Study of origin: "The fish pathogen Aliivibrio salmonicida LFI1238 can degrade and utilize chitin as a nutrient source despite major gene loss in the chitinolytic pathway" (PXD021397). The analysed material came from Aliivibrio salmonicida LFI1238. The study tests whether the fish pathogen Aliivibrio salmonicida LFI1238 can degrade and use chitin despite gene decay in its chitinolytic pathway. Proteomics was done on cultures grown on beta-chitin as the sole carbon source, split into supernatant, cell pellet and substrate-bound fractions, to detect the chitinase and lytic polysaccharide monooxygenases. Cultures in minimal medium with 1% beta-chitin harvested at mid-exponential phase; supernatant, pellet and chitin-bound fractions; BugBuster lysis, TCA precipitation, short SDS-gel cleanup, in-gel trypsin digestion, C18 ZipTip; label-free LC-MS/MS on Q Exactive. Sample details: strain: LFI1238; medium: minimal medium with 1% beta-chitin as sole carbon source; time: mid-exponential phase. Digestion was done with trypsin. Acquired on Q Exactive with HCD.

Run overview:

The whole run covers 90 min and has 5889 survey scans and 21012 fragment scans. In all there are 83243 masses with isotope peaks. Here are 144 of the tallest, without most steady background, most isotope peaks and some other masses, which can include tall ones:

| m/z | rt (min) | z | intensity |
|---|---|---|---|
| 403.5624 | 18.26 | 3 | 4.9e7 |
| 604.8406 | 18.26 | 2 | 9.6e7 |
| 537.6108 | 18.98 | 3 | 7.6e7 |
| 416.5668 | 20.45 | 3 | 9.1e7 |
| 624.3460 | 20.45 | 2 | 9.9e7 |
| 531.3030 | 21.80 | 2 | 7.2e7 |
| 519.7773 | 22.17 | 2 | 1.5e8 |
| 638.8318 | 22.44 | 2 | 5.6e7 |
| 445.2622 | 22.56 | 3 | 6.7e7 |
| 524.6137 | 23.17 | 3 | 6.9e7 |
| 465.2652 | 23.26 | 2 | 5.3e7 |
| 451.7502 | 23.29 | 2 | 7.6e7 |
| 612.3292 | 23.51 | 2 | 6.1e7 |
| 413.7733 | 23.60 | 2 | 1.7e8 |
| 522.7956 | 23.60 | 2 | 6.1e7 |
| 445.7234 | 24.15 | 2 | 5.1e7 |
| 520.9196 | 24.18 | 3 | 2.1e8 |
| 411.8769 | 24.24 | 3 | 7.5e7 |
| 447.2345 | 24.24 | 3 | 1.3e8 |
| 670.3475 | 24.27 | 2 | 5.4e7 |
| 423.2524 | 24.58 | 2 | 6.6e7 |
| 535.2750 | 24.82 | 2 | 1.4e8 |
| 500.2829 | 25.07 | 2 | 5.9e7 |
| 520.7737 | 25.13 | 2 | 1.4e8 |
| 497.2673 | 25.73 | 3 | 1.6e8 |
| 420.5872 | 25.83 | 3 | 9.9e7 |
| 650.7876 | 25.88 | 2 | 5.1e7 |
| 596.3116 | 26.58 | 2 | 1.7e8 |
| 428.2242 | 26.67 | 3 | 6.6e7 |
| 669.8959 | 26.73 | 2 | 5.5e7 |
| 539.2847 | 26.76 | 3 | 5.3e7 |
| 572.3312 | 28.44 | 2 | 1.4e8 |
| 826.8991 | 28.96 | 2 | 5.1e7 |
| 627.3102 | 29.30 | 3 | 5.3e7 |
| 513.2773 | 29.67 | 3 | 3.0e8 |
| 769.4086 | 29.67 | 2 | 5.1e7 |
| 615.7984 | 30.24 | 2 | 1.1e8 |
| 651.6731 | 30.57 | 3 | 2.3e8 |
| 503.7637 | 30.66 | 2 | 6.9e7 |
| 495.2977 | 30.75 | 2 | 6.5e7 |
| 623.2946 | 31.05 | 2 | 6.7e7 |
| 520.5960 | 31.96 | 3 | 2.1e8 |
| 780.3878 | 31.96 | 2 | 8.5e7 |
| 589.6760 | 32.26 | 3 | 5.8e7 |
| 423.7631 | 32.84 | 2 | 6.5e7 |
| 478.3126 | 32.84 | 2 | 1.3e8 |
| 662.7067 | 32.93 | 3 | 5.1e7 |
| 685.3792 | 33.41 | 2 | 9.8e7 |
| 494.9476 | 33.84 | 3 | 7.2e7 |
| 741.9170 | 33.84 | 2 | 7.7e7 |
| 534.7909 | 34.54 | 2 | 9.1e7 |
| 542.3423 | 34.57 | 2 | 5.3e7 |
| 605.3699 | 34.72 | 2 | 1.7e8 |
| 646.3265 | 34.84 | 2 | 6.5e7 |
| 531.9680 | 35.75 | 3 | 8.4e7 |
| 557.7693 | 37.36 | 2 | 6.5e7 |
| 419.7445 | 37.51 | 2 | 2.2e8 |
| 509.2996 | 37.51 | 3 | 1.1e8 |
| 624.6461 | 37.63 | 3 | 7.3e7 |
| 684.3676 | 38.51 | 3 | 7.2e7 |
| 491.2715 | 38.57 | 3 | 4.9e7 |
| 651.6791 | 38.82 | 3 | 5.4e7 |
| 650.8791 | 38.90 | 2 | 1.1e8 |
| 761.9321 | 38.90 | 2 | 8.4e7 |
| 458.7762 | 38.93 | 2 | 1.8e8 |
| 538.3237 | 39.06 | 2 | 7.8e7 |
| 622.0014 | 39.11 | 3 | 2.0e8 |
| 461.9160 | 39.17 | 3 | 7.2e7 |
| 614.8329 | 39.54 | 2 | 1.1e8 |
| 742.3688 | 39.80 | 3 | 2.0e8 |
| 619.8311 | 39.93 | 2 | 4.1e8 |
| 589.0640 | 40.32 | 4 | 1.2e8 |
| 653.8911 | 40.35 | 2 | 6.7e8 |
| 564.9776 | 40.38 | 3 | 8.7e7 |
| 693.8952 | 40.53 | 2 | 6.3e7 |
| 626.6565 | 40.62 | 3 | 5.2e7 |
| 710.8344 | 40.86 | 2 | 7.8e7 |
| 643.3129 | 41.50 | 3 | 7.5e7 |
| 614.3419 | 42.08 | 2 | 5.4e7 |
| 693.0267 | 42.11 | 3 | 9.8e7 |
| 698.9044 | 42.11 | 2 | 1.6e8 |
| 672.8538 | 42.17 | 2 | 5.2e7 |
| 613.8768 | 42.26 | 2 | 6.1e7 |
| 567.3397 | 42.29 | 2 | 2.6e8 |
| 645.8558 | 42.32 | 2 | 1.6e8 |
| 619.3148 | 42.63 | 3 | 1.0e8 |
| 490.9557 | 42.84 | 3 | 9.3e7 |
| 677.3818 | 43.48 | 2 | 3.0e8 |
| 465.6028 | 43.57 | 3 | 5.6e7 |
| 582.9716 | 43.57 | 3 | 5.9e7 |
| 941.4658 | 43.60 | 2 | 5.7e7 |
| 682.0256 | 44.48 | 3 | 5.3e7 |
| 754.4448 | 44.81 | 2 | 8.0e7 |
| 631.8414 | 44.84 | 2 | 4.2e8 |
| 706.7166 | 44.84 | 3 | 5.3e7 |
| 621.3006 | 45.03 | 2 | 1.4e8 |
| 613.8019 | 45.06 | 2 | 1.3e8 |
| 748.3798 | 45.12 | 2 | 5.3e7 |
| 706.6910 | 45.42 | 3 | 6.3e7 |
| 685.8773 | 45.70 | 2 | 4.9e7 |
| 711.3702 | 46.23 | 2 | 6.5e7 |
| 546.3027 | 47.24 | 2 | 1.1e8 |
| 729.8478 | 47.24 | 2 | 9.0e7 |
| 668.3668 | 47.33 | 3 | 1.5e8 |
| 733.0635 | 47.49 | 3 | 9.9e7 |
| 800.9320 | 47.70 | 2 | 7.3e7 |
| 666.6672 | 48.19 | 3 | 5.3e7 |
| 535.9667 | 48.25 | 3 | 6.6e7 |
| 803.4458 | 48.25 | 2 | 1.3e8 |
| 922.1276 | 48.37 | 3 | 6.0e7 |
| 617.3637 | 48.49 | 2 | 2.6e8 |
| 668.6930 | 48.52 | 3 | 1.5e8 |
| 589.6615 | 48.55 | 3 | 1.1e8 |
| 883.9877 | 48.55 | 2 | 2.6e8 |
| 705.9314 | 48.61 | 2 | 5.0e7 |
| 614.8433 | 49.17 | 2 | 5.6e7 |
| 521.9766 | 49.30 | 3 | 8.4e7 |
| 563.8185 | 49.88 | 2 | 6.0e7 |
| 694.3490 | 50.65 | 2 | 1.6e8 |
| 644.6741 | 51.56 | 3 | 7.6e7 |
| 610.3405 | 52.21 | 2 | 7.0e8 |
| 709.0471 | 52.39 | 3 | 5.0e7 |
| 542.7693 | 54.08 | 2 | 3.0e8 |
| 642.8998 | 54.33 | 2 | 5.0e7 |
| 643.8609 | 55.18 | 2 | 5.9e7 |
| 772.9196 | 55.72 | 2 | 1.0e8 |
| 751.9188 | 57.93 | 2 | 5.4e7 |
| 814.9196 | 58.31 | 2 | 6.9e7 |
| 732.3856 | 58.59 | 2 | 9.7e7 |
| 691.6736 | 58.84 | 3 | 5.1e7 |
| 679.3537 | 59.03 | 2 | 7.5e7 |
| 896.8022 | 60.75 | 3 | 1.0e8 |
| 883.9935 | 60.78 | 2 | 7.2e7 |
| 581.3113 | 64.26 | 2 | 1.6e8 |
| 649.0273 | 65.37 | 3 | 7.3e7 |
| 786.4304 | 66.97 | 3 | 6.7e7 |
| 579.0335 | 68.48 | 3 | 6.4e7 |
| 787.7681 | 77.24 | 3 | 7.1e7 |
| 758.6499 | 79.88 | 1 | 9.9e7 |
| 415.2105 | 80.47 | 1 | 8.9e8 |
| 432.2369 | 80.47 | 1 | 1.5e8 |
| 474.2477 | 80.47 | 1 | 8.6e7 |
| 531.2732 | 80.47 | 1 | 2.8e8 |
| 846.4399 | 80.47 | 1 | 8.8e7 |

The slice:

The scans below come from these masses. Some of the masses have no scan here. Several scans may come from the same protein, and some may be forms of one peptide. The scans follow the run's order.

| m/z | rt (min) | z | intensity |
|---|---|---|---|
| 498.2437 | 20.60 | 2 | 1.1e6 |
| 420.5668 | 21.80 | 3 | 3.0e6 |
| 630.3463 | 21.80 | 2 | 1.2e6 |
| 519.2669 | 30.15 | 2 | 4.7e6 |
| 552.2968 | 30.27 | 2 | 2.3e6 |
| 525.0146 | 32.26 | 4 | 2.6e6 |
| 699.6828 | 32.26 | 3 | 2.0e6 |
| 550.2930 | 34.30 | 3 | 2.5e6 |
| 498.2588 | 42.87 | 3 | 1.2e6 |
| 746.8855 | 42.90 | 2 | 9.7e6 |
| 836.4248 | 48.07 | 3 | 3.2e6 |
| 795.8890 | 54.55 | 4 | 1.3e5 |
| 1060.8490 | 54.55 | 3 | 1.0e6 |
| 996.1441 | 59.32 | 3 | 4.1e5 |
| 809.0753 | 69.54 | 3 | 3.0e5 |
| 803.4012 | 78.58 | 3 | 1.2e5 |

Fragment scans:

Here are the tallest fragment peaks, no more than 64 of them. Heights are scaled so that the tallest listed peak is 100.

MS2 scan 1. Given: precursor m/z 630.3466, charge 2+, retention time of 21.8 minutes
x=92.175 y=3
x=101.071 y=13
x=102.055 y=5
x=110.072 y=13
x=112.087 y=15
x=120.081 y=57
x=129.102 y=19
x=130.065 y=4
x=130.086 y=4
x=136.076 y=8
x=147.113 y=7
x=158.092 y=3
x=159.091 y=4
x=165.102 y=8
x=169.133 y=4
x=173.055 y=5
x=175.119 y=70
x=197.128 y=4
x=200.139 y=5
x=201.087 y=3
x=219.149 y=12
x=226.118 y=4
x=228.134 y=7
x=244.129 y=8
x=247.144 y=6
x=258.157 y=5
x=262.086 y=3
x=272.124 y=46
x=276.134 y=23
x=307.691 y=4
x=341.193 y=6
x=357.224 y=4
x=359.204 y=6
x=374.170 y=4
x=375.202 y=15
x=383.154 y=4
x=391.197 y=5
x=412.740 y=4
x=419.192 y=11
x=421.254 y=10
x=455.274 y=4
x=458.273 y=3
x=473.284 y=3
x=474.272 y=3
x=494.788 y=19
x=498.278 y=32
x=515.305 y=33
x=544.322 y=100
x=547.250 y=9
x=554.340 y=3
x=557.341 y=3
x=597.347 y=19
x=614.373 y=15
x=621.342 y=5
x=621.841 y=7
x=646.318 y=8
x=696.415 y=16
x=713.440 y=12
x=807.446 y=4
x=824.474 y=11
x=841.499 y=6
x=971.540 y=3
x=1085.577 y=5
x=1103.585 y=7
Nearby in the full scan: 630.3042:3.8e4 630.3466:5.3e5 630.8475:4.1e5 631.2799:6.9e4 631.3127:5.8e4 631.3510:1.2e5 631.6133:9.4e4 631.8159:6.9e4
First choice: GDVFQVVPSRR
Probability: 99%
Fragment matches: 101.071 is immonium Q; 112.087 is immonium R-NH3; 120.081 is immonium F; 158.092 is y1-NH3; 169.133 is internal VP-CO; 173.055 is b2; 175.119 is y1; 197.128 is internal VP; 200.139 is internal QV-CO; 219.149 is internal VF-CO; 228.134 is internal QV; 244.129 is a3; 247.144 is internal VF; 272.124 is b3; 276.134 is internal FQ; 307.691 is y5²⁺; 341.193 is internal PSR; 357.224 is y6²⁺; 375.202 is internal VFQ; 391.197 is a4; 412.740 is y7-NH3²⁺; 419.192 is b4; 421.254 is y7²⁺; 474.272 is internal VFQV; 494.788 is y8²⁺; 498.278 is y4-NH3; 515.305 is y4; 544.322 is y9²⁺; 547.250 is b5; 597.347 is y5-NH3; 614.373 is y5; 621.342 is prec-H2O²⁺; 621.841 is prec-H2O²⁺ M+1; 646.318 is b6; 696.415 is y6-NH3; 713.440 is y6; 824.474 is y7-NH3; 841.499 is y7; 971.540 is y8-NH3; 1085.577 is b10

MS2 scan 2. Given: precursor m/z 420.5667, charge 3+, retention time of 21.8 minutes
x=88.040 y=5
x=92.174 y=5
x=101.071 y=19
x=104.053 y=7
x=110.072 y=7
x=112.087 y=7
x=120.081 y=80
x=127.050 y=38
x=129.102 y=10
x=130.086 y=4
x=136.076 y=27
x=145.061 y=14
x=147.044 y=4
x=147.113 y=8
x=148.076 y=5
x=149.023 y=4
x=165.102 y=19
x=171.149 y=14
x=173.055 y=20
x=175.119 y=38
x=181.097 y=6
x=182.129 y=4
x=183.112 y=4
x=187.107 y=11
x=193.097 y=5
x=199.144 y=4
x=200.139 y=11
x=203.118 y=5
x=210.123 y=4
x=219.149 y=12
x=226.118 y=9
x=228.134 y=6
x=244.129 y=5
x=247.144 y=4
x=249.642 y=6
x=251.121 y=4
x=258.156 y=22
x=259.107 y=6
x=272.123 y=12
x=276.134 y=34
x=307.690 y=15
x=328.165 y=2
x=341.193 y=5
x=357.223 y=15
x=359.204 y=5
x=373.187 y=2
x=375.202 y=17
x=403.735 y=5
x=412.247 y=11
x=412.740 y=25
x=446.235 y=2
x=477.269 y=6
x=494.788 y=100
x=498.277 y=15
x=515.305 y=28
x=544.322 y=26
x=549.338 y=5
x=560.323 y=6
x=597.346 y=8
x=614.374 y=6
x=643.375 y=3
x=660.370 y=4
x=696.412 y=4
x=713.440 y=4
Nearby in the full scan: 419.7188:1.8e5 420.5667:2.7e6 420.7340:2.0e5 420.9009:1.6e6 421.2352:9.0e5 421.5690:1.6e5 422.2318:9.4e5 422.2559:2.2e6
The same neutral mass as scan 1, at another charge and at about the same time. Shared peaks include that scan's y1, y4, y5, y5²⁺, y6, y6²⁺, y8²⁺ and y9²⁺.
First choice: GDVFQVVPSRR
Probability: 99%
Fragment matches: 88.040 is immonium D; 101.071 is immonium Q; 112.087 is immonium R-NH3; 120.081 is immonium F; 145.061 is a2; 171.149 is internal VV-CO; 173.055 is b2; 175.119 is y1; 199.144 is internal VV; 200.139 is internal QV-CO; 219.149 is internal VF-CO; 228.134 is internal QV; 244.129 is a3; 247.144 is internal VF; 249.642 is y4-NH3²⁺; 258.156 is y4²⁺; 272.123 is b3; 276.134 is internal FQ; 307.690 is y5²⁺; 341.193 is internal PSR; 357.223 is y6²⁺; 375.202 is internal VFQ; 412.247 is y7-H2O²⁺; 412.740 is y7-NH3²⁺; 494.788 is y8²⁺; 498.277 is y4-NH3; 515.305 is y4; 544.322 is y9²⁺; 597.346 is y5-NH3; 614.374 is y5; 696.412 is y6-NH3; 713.440 is y6

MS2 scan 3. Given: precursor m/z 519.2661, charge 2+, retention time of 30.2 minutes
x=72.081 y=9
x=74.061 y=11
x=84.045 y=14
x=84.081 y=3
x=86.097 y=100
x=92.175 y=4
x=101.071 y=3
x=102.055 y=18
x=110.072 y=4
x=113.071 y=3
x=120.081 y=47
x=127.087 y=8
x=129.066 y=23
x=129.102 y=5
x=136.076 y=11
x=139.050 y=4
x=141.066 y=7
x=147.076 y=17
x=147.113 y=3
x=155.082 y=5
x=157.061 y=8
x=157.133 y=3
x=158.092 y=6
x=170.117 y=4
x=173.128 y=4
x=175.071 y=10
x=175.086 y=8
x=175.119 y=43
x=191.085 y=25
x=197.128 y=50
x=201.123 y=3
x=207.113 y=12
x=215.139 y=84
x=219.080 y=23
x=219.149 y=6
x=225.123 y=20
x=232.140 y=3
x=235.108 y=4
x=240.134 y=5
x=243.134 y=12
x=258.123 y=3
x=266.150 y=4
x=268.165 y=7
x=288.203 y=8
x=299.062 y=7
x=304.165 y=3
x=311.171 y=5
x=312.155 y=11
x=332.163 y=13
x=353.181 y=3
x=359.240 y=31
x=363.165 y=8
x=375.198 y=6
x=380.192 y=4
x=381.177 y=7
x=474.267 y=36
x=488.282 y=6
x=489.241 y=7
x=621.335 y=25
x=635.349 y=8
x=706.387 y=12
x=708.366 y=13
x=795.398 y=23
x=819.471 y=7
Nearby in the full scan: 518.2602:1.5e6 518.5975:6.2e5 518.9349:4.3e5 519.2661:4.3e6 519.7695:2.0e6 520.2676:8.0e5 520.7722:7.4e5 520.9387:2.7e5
First choice: ELSSFDALR
Probability: 99%
Fragment matches: 84.045 is immonium E-H2O; 86.097 is immonium L/I; 102.055 is a1; 120.081 is immonium F; 147.076 is internal SS-CO; 157.061 is internal SS-H2O; 158.092 is y1-NH3; 173.128 is internal LS-CO; 175.071 is internal SS; 175.119 is y1; 201.123 is internal LS; 207.113 is internal SF-CO; 215.139 is a2; 225.123 is b2-H2O; 235.108 is internal SF; 243.134 is b2; 288.203 is y2; 311.171 is y5²⁺; 312.155 is b3-H2O; 359.240 is y3; 474.267 is y4; 621.335 is y5; 708.366 is y6; 795.398 is y7
Looks chimeric with: M[Oxidation]ALAFIAER (2+, m/z 519.28): 219.080 is b2; 332.163 is b3; 375.198 is y3; 488.282 is y4; 635.349 is y5; 706.387 is y6; 819.471 is y7

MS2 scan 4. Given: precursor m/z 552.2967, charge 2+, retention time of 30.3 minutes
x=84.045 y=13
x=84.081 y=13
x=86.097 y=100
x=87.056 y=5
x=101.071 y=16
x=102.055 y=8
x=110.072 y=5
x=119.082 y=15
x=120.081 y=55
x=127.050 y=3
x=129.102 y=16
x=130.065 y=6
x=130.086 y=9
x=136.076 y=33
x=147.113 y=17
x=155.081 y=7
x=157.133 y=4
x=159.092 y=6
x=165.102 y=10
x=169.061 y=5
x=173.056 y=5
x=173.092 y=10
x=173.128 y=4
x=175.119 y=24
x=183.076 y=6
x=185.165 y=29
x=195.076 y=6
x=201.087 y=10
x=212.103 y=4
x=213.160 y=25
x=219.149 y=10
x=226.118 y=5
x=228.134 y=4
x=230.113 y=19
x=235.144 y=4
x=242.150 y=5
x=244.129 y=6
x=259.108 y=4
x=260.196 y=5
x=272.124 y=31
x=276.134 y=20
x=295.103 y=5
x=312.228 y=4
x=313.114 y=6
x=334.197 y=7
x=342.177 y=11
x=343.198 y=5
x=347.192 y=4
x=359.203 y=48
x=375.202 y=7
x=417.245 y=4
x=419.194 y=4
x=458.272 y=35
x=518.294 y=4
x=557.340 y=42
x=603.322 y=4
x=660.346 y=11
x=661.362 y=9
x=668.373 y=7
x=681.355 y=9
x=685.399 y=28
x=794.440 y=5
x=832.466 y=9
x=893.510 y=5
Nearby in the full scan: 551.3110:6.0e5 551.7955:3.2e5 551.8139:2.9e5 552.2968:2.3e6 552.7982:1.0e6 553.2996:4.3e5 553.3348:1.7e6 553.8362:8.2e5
Relative to scan 2, this peptide measures about 156.10 Da lighter. Recurring here: scan 2's b2, b3 and y1. Moved by the same mass: that scan's y4 to 359.203 (y3 here), y5 to 458.272 (y4 here), y6 to 557.340 (y5 here).
First choice: GDVFQVVPSR
Probability: 99%
Fragment matches: 84.045 is immonium Q-NH3; 101.071 is immonium Q; 120.081 is immonium F; 173.056 is b2; 175.119 is y1; 244.129 is a3; 272.124 is b3; 334.197 is y6-H2O²⁺; 342.177 is y3-NH3; 359.203 is y3; 375.202 is internal VFQ; 419.194 is b4; 458.272 is y4; 557.340 is y5; 668.373 is y6-NH3; 685.399 is y6; 832.466 is y7

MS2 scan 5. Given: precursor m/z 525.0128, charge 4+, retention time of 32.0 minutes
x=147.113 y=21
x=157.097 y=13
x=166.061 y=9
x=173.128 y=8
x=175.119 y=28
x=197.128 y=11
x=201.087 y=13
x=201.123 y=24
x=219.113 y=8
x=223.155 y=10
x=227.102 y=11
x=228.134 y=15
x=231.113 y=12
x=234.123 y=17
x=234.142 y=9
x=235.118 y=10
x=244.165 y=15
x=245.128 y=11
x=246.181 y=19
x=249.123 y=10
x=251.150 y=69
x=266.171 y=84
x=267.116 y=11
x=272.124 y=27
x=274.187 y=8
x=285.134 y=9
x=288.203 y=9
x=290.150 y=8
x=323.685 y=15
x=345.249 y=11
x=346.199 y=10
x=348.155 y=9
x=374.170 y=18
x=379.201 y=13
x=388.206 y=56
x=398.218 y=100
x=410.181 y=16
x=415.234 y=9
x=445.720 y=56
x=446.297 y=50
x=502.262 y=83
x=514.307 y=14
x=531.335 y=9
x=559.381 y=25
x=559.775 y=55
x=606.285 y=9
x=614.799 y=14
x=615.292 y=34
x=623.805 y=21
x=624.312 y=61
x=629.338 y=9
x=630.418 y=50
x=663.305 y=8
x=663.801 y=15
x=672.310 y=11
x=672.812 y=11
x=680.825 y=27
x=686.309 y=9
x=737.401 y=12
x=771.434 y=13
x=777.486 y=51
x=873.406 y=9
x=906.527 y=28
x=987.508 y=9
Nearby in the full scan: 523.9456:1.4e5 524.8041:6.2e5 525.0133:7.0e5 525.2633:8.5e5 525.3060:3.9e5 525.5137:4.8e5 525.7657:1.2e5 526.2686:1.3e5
First choice: LHFPEINQDLDEDSRLR
Probability: 99%
Fragment matches: 175.119 is y1; 223.155 is a2; 227.102 is internal PE; 228.134 is internal IN; 245.128 is internal FP; 251.150 is b2; 266.171 is y4²⁺; 285.134 is internal HF; 288.203 is y2; 323.685 is y5²⁺; 374.170 is internal FPE; 379.201 is y6-H2O²⁺; 388.206 is y6²⁺; 398.218 is b3; 445.720 is y7²⁺; 502.262 is y8²⁺; 514.307 is y4-NH3; 531.335 is y4; 559.775 is y9²⁺; 614.799 is y10-H2O²⁺; 615.292 is y10-NH3²⁺; 623.805 is y10²⁺; 624.312 is b5; 629.338 is y5-NH3; 672.310 is y11-NH3²⁺; 672.812 is y11-NH3²⁺ M+1; 680.825 is y11²⁺; 737.401 is b6; 873.406 is y7-NH3
Looks chimeric with: AAEFAITVVK (2+, m/z 524.81): 147.113 is y1; 246.181 is y2; 272.124 is b3; 345.249 is y3; 446.297 is y4; 559.381 is y5; 630.418 is y6; 777.486 is y7; 906.527 is y8

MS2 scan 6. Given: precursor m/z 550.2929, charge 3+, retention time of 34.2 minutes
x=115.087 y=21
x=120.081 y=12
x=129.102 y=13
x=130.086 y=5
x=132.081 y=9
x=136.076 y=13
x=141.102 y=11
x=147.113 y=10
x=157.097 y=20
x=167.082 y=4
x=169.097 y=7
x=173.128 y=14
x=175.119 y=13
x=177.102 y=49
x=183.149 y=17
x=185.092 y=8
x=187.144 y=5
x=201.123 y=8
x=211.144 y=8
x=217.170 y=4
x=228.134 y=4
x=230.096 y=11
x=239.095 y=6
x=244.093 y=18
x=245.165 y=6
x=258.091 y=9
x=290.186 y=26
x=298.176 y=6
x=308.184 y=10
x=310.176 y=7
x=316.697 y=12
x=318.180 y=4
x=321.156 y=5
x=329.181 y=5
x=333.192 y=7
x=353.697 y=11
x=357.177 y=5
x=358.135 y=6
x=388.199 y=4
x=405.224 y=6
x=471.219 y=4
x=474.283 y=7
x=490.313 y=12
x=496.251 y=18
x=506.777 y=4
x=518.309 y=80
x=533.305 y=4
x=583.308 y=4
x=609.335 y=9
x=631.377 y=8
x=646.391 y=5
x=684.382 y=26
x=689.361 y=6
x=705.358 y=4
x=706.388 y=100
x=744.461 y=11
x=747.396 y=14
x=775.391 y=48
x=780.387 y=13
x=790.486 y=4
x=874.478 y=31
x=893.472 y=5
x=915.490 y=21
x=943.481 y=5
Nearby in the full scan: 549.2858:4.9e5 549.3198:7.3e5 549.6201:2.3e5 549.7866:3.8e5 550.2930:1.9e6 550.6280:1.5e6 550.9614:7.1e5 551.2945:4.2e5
First choice: RFTLPC[Carbamidomethyl]PAPLSAYR
Probability: 99%
Fragment matches: 120.081 is immonium F; 136.076 is immonium Y; 141.102 is internal PA-CO; 169.097 is internal PA; 173.128 is internal LS-CO; 175.119 is y1; 183.149 is internal LP-CO; 201.123 is internal LS; 211.144 is internal LP; 230.096 is internal PC[Carbamidomethyl]-CO; 258.091 is internal PC[Carbamidomethyl]; 298.176 is internal PLS; 308.184 is b5²⁺; 321.156 is y2-NH3; 353.697 is y6²⁺; 388.199 is b6²⁺; 405.224 is b3; 490.313 is a4; 496.251 is y4; 518.309 is b4; 609.335 is y5; 689.361 is y6-NH3; 706.388 is y6; 747.396 is a6; 775.391 is b6; 874.478 is y8; 915.490 is a8; 943.481 is b8
Looks chimeric with: AGDILISLNGK (2+, m/z 550.82): 147.113 is y1; 244.093 is b3; 318.180 is y3; 357.177 is b4; 631.377 is y6; 744.461 is y7

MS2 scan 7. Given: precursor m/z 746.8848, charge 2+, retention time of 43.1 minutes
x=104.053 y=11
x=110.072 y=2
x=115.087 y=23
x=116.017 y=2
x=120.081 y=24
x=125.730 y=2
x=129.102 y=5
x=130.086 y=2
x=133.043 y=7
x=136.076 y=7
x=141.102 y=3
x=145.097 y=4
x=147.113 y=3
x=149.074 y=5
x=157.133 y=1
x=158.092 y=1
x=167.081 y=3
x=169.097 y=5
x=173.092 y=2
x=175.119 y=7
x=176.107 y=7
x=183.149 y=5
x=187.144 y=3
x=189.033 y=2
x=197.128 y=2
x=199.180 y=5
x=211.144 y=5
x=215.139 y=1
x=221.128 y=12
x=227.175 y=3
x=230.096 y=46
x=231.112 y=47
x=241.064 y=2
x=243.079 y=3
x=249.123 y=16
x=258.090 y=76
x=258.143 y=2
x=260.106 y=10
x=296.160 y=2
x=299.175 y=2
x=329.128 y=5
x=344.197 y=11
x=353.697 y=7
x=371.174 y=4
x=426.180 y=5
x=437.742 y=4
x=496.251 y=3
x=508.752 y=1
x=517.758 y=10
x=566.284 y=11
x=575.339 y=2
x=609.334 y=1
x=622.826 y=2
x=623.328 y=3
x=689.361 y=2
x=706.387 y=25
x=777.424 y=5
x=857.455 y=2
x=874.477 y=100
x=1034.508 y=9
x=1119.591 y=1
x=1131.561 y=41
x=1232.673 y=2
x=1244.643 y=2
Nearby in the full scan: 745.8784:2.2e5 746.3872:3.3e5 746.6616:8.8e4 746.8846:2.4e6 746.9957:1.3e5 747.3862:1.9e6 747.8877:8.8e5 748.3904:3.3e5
Compared with scan 6, this peptide measures about 156.10 Da lighter. Shared peaks include that scan's y1, y4, y5, y6, y6²⁺ and y8. Moved by the same mass: that scan's b3 to 249.123 (b2 here).
First choice: FTLPC[Carbamidomethyl]PAPLSAYR
Probability: 99%
Fragment matches: 120.081 is immonium F; 133.043 is immonium C(cam); 136.076 is immonium Y; 141.102 is internal PA-CO; 158.092 is y1-NH3; 169.097 is internal PA; 175.119 is y1; 183.149 is internal LP-CO; 187.144 is internal TL-CO; 197.128 is internal TL-H2O; 211.144 is internal LP; 215.139 is internal TL; 221.128 is a2; 230.096 is internal PC[Carbamidomethyl]-CO; 231.112 is b2-H2O; 249.123 is b2; 258.090 is internal PC[Carbamidomethyl]; 329.128 is internal C[Carbamidomethyl]PA; 344.197 is b3-H2O; 353.697 is y6²⁺; 371.174 is internal LPC[Carbamidomethyl]; 426.180 is internal PC[Carbamidomethyl]PA; 437.742 is y8²⁺; 496.251 is y4; 508.752 is y9-H2O²⁺; 517.758 is y9²⁺; 566.284 is y10²⁺; 609.334 is y5; 622.826 is y11²⁺; 623.328 is y11²⁺ M+1; 689.361 is y6-NH3; 706.387 is y6; 777.424 is y7; 857.455 is y8-NH3; 874.477 is y8; 1034.508 is y9; 1131.561 is y10; 1244.643 is y11

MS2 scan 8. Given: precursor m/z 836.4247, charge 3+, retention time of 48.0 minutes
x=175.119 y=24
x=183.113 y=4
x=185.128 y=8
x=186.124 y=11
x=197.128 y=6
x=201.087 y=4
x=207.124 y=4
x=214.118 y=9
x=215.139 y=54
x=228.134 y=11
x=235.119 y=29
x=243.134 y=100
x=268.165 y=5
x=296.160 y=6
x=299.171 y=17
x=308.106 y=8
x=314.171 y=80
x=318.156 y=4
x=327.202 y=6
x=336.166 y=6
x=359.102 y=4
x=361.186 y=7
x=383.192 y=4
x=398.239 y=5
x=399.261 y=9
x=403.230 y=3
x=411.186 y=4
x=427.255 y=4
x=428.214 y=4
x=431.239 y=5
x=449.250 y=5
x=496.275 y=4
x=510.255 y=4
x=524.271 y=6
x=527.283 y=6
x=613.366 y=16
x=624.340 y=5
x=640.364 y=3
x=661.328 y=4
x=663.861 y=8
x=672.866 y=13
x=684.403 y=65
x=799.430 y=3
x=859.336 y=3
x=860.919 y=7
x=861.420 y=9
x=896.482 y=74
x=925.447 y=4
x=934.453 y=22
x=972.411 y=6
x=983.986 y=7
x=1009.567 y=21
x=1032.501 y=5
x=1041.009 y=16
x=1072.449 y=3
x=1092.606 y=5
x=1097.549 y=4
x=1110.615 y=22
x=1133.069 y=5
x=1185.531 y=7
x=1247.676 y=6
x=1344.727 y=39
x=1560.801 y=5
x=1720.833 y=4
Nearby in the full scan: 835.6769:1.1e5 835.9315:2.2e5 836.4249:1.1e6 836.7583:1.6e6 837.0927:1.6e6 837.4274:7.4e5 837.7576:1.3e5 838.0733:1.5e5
First choice: LEAINVFC[Carbamidomethyl]SEPHTLPDAPILDR
Probability: 99%
Fragment matches: 175.119 is y1; 185.128 is internal AI; 186.124 is internal NV-CO; 201.087 is internal EA; 207.124 is internal PH-CO; 214.118 is internal NV; 215.139 is a2; 228.134 is internal IN; 235.119 is internal PH; 243.134 is b2; 296.160 is b3-H2O; 299.171 is internal AIN; 308.106 is internal FC[Carbamidomethyl]; 314.171 is b3; 318.156 is internal PHT-H2O; 327.202 is internal INV; 336.166 is internal PHT; 361.186 is internal NVF; 398.239 is internal AINV; 399.261 is a4; 403.230 is y3; 427.255 is b4; 428.214 is internal EAIN; 449.250 is internal PHTL; 524.271 is b5-NH3; 613.366 is y5; 624.340 is y11²⁺; 640.364 is b6; 661.328 is internal PHTLPD; 663.861 is y12-H2O²⁺; 672.866 is y12²⁺; 684.403 is y6; 799.430 is y7; 860.919 is y15²⁺; 861.420 is y15²⁺ M+1; 896.482 is y8; 925.447 is y16-H2O²⁺; 934.453 is y16²⁺; 983.986 is y17²⁺; 1009.567 is y9; 1032.501 is y18-NH3²⁺; 1041.009 is y18²⁺; 1092.606 is y10-H2O; 1097.549 is y19²⁺; 1110.615 is y10; 1133.069 is y20²⁺; 1247.676 is y11; 1344.727 is y12; 1560.801 is y14; 1720.833 is y15

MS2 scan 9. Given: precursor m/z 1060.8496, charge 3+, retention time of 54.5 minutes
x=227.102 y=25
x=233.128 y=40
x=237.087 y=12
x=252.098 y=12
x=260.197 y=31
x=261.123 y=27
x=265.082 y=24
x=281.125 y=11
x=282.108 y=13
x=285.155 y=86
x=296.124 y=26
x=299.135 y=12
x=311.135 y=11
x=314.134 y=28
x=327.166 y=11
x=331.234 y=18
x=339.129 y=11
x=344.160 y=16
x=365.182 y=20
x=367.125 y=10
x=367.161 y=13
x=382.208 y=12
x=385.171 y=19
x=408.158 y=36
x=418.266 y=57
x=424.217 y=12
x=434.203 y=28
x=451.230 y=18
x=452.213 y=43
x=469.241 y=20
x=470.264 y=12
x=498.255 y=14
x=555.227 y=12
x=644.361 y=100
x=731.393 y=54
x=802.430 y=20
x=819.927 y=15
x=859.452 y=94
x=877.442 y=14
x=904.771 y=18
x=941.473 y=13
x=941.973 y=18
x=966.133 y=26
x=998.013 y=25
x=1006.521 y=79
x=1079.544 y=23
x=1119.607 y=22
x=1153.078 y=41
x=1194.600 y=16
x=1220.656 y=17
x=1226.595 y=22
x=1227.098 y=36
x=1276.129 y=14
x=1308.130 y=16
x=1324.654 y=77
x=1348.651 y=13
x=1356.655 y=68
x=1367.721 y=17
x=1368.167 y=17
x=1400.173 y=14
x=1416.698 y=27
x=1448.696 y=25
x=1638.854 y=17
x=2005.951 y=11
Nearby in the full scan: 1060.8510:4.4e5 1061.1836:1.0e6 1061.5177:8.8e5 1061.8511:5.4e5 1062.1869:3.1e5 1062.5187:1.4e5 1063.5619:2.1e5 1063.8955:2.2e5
First choice: IGNPSPYM[Oxidation]FYLQDRDFTLFGASPESALK
Probability: 99%
Fragment matches: 227.102 is internal PE; 233.128 is internal PY-CO; 260.197 is y2; 261.123 is internal PY; 281.125 is internal NPS-H2O; 285.155 is b3; 296.124 is internal SPE-H2O; 299.135 is internal NPS; 314.134 is internal SPE; 331.234 is y3; 365.182 is b4-NH3; 382.208 is b4; 385.171 is internal ASPE; 408.158 is internal PYM[Oxidation]; 418.266 is y4; 451.230 is b5-H2O; 452.213 is b5-NH3; 469.241 is b5; 498.255 is internal PESAL; 555.227 is internal PYM[Oxidation]F; 644.361 is y6; 731.393 is y7; 802.430 is y8; 819.927 is y15²⁺; 859.452 is y9; 877.442 is y16²⁺; 941.473 is y17²⁺; 941.973 is y17²⁺ M+1; 966.133 is y25³⁺; 998.013 is y18²⁺; 1006.521 is y10; 1079.544 is y19²⁺; 1119.607 is y11; 1153.078 is y20²⁺; 1194.600 is y21-CH4SO²⁺; 1220.656 is y12; 1226.595 is y21²⁺; 1227.098 is y21²⁺ M+1; 1276.129 is y22-CH4SO²⁺; 1308.130 is y22²⁺; 1324.654 is y23-CH4SO²⁺; 1356.655 is y23²⁺; 1367.721 is y13; 1368.167 is y24-CH4SO²⁺; 1400.173 is y24²⁺; 1416.698 is y25-CH4SO²⁺; 1448.696 is y25²⁺; 1638.854 is y15

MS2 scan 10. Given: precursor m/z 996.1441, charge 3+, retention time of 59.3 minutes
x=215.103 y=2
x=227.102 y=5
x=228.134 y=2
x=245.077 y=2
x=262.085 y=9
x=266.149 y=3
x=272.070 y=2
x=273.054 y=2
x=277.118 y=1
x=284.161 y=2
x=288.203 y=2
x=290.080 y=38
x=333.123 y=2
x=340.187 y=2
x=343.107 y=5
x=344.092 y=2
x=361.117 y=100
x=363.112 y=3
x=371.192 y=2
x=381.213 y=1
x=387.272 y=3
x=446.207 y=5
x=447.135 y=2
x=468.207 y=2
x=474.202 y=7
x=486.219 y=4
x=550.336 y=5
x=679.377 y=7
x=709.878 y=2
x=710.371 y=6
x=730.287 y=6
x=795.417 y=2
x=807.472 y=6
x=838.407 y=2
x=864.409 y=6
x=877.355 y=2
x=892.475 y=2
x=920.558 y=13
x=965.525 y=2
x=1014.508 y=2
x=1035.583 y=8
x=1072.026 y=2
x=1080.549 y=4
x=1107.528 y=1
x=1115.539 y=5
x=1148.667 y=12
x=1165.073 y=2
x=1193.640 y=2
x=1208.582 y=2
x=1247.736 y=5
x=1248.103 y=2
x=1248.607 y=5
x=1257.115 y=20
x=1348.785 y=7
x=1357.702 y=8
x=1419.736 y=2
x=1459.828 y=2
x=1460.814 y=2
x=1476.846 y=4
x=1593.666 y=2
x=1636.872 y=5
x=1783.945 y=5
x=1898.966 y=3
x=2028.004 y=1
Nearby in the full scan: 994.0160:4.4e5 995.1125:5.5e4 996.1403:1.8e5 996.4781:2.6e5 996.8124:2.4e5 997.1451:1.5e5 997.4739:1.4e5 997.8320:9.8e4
First choice: C[Carbamidomethyl]EALPSVSDEDFC[Carbamidomethyl]QTVLDLKEYVIR
Probability: 99%
Fragment matches: 245.077 is internal DE; 262.085 is a2; 266.149 is internal PSV-H2O; 272.070 is b2-H2O; 284.161 is internal PSV; 288.203 is y2; 290.080 is b2; 333.123 is a3; 343.107 is b3-H2O; 361.117 is b3; 371.192 is internal PSVS; 387.272 is y3; 446.207 is a4; 447.135 is internal SDED; 474.202 is b4; 486.219 is internal PSVSD; 550.336 is y4; 679.377 is y5; 807.472 is y6; 892.475 is y14²⁺; 920.558 is y7; 1014.508 is y16²⁺; 1035.583 is y8; 1072.026 is y17²⁺; 1115.539 is y18²⁺; 1148.667 is y9; 1165.073 is y19²⁺; 1208.582 is y20²⁺; 1247.736 is y10; 1248.103 is y21-H2O²⁺; 1248.607 is y21-NH3²⁺; 1257.115 is y21²⁺; 1348.785 is y11; 1459.828 is y12-NH3; 1476.846 is y12; 1636.872 is y13; 1783.945 is y14; 1898.966 is y15; 2028.004 is y16

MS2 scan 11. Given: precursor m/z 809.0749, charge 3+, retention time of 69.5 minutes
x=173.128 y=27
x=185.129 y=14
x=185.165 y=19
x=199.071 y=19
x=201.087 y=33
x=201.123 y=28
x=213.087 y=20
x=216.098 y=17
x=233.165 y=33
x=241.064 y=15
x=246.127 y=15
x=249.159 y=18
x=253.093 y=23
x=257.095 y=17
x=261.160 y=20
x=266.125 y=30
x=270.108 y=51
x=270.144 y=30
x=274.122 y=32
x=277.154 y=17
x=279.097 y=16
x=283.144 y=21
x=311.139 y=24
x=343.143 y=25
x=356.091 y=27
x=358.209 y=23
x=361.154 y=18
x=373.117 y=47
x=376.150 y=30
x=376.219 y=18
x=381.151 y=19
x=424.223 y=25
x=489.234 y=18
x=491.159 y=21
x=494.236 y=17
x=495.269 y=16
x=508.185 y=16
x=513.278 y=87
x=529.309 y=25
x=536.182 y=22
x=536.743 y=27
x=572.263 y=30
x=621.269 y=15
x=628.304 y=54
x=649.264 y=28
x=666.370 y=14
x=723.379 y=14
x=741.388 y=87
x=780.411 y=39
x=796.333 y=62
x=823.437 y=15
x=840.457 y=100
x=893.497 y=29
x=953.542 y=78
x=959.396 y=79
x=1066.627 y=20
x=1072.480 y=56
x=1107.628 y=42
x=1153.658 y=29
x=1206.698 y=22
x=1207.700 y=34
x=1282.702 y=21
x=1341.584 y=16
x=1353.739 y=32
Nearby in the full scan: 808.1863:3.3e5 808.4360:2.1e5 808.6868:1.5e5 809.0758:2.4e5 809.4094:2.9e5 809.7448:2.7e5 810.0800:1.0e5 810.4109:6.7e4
First choice: C[Carbamidomethyl]PDYLFYIAESLLVIDHQTK
Probability: 98%
Fragment matches: 173.128 is internal SL-CO; 185.129 is internal IA; 201.087 is internal AE; 201.123 is internal SL; 213.087 is internal PD; 233.165 is internal LF-CO; 249.159 is internal YL-CO; 253.093 is internal DH; 261.160 is internal LF; 266.125 is internal HQ; 277.154 is internal YL; 279.097 is internal DY; 283.144 is internal FY-CO; 311.139 is internal FY; 358.209 is y3-H2O; 373.117 is b3; 376.150 is internal PDY; 376.219 is y3; 381.151 is internal DHQ; 424.223 is internal YLF; 489.234 is internal PDYL; 494.236 is internal IDHQ; 495.269 is y4-H2O; 508.185 is a4; 513.278 is y4; 536.182 is b4; 621.269 is a5; 628.304 is y5; 649.264 is b5; 723.379 is y6-H2O; 741.388 is y6; 796.333 is b6; 823.437 is y7-NH3; 840.457 is y7; 953.542 is y8; 959.396 is b7; 1066.627 is y9; 1072.480 is b8; 1153.658 is y10; 1282.702 is y11; 1341.584 is b11-H2O; 1353.739 is y12

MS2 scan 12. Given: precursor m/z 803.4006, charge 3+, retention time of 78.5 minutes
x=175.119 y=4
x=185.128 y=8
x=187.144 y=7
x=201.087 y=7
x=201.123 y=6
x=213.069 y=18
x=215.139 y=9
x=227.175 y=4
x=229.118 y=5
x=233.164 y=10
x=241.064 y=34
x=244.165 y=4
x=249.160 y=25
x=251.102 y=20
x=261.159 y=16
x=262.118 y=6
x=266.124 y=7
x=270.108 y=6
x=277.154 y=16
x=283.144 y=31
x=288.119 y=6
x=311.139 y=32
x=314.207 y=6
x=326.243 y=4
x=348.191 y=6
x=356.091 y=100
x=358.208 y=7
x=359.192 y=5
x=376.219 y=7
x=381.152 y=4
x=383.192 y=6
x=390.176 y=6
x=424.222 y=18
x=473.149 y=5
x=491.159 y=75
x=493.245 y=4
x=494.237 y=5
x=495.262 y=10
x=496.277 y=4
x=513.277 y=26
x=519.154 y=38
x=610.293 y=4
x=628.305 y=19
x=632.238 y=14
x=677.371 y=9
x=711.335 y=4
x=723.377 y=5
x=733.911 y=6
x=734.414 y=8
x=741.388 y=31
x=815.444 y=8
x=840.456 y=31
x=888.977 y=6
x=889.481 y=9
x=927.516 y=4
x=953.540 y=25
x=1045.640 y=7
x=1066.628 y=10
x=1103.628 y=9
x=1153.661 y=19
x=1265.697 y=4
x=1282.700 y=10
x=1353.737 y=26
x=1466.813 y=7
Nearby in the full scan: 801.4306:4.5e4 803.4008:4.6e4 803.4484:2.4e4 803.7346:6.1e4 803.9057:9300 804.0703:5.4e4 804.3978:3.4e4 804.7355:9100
Against scan 11, the neutral mass is about 17.02 Da lighter. The peaks in common include that scan's y5, y6, y7, y8, y9, y10, y11 and y12. Moved by the same mass: scan 11's b3 to 356.091, b4 to 519.154, b5 to 632.238.
First choice: C[Pyro-carbamidomethyl]PDYLFYIAESLLVIDHQTK
Probability: 75%
Fragment matches: 185.128 is internal IA; 201.087 is internal AE; 201.123 is internal SL; 213.069 is a2; 227.175 is internal LL; 229.118 is internal ID; 233.164 is internal LF-CO; 241.064 is b2; 249.160 is internal YL-CO; 261.159 is internal LF; 266.124 is internal HQ; 270.108 is internal AES-H2O; 277.154 is internal YL; 283.144 is internal FY-CO; 288.119 is internal AES; 311.139 is internal FY; 314.207 is internal SLL; 326.243 is internal LLV; 348.191 is internal YIA; 356.091 is b3; 358.208 is y3-H2O; 359.192 is y3-NH3; 376.219 is y3; 381.152 is internal DHQ; 424.222 is internal YLF; 491.159 is a4; 494.237 is internal IDHQ; 495.262 is y4-H2O; 513.277 is y4; 519.154 is b4; 610.293 is y5-H2O; 628.305 is y5; 632.238 is b5; 677.371 is y12²⁺; 723.377 is y6-H2O; 733.911 is y13²⁺; 734.414 is y13²⁺ M+1; 741.388 is y6; 815.444 is y14²⁺; 840.456 is y7; 888.977 is y15²⁺; 889.481 is y15²⁺ M+1; 953.540 is y8; 1066.628 is y9; 1153.661 is y10; 1282.700 is y11; 1353.737 is y12; 1466.813 is y13

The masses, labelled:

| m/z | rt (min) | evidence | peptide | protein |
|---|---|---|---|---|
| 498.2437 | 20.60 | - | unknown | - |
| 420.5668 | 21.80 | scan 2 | GDVFQVVPSRR | trpE |
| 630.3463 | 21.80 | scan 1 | GDVFQVVPSRR | trpE |
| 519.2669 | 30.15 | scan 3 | ELSSFDALR | trpE |
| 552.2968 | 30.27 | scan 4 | GDVFQVVPSR | trpE |
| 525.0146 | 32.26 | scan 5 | LHFPEINQDLDEDSRLR | trpE |
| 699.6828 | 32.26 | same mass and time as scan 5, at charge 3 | LHFPEINQDLDEDSRLR | trpE |
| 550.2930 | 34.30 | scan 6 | RFTLPC[Carbamidomethyl]PAPLSAYR | trpE |
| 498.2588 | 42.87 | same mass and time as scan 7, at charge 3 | FTLPC[Carbamidomethyl]PAPLSAYR | trpE |
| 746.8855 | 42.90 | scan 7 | FTLPC[Carbamidomethyl]PAPLSAYR | trpE |
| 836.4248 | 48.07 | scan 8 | LEAINVFC[Carbamidomethyl]SEPHTLPDAPILDR | trpE |
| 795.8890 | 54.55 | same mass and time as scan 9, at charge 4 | IGNPSPYM[Oxidation]FYLQDRDFTLFGASPESALK | trpE |
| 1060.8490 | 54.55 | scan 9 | IGNPSPYM[Oxidation]FYLQDRDFTLFGASPESALK | trpE |
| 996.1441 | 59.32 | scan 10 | C[Carbamidomethyl]EALPSVSDEDFC[Carbamidomethyl]QTVLDLKEYVIR | trpE |
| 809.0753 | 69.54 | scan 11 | C[Carbamidomethyl]PDYLFYIAESLLVIDHQTK | trpE |
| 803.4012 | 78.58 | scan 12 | C[Pyro-carbamidomethyl]PDYLFYIAESLLVIDHQTK (uncertain) | trpE, if the peptide is right |

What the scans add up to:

- Scans 1, 2, 3, 4, 5, 6, 7, 8, 9, 10 and 11: 10 peptides of Anthranilate synthase component 1 (trpE, B6EJA7). These scans cover residues 124-149, 191-210, 233-303 and 307-334 of its 545 residues. Scan 12 may belong here too.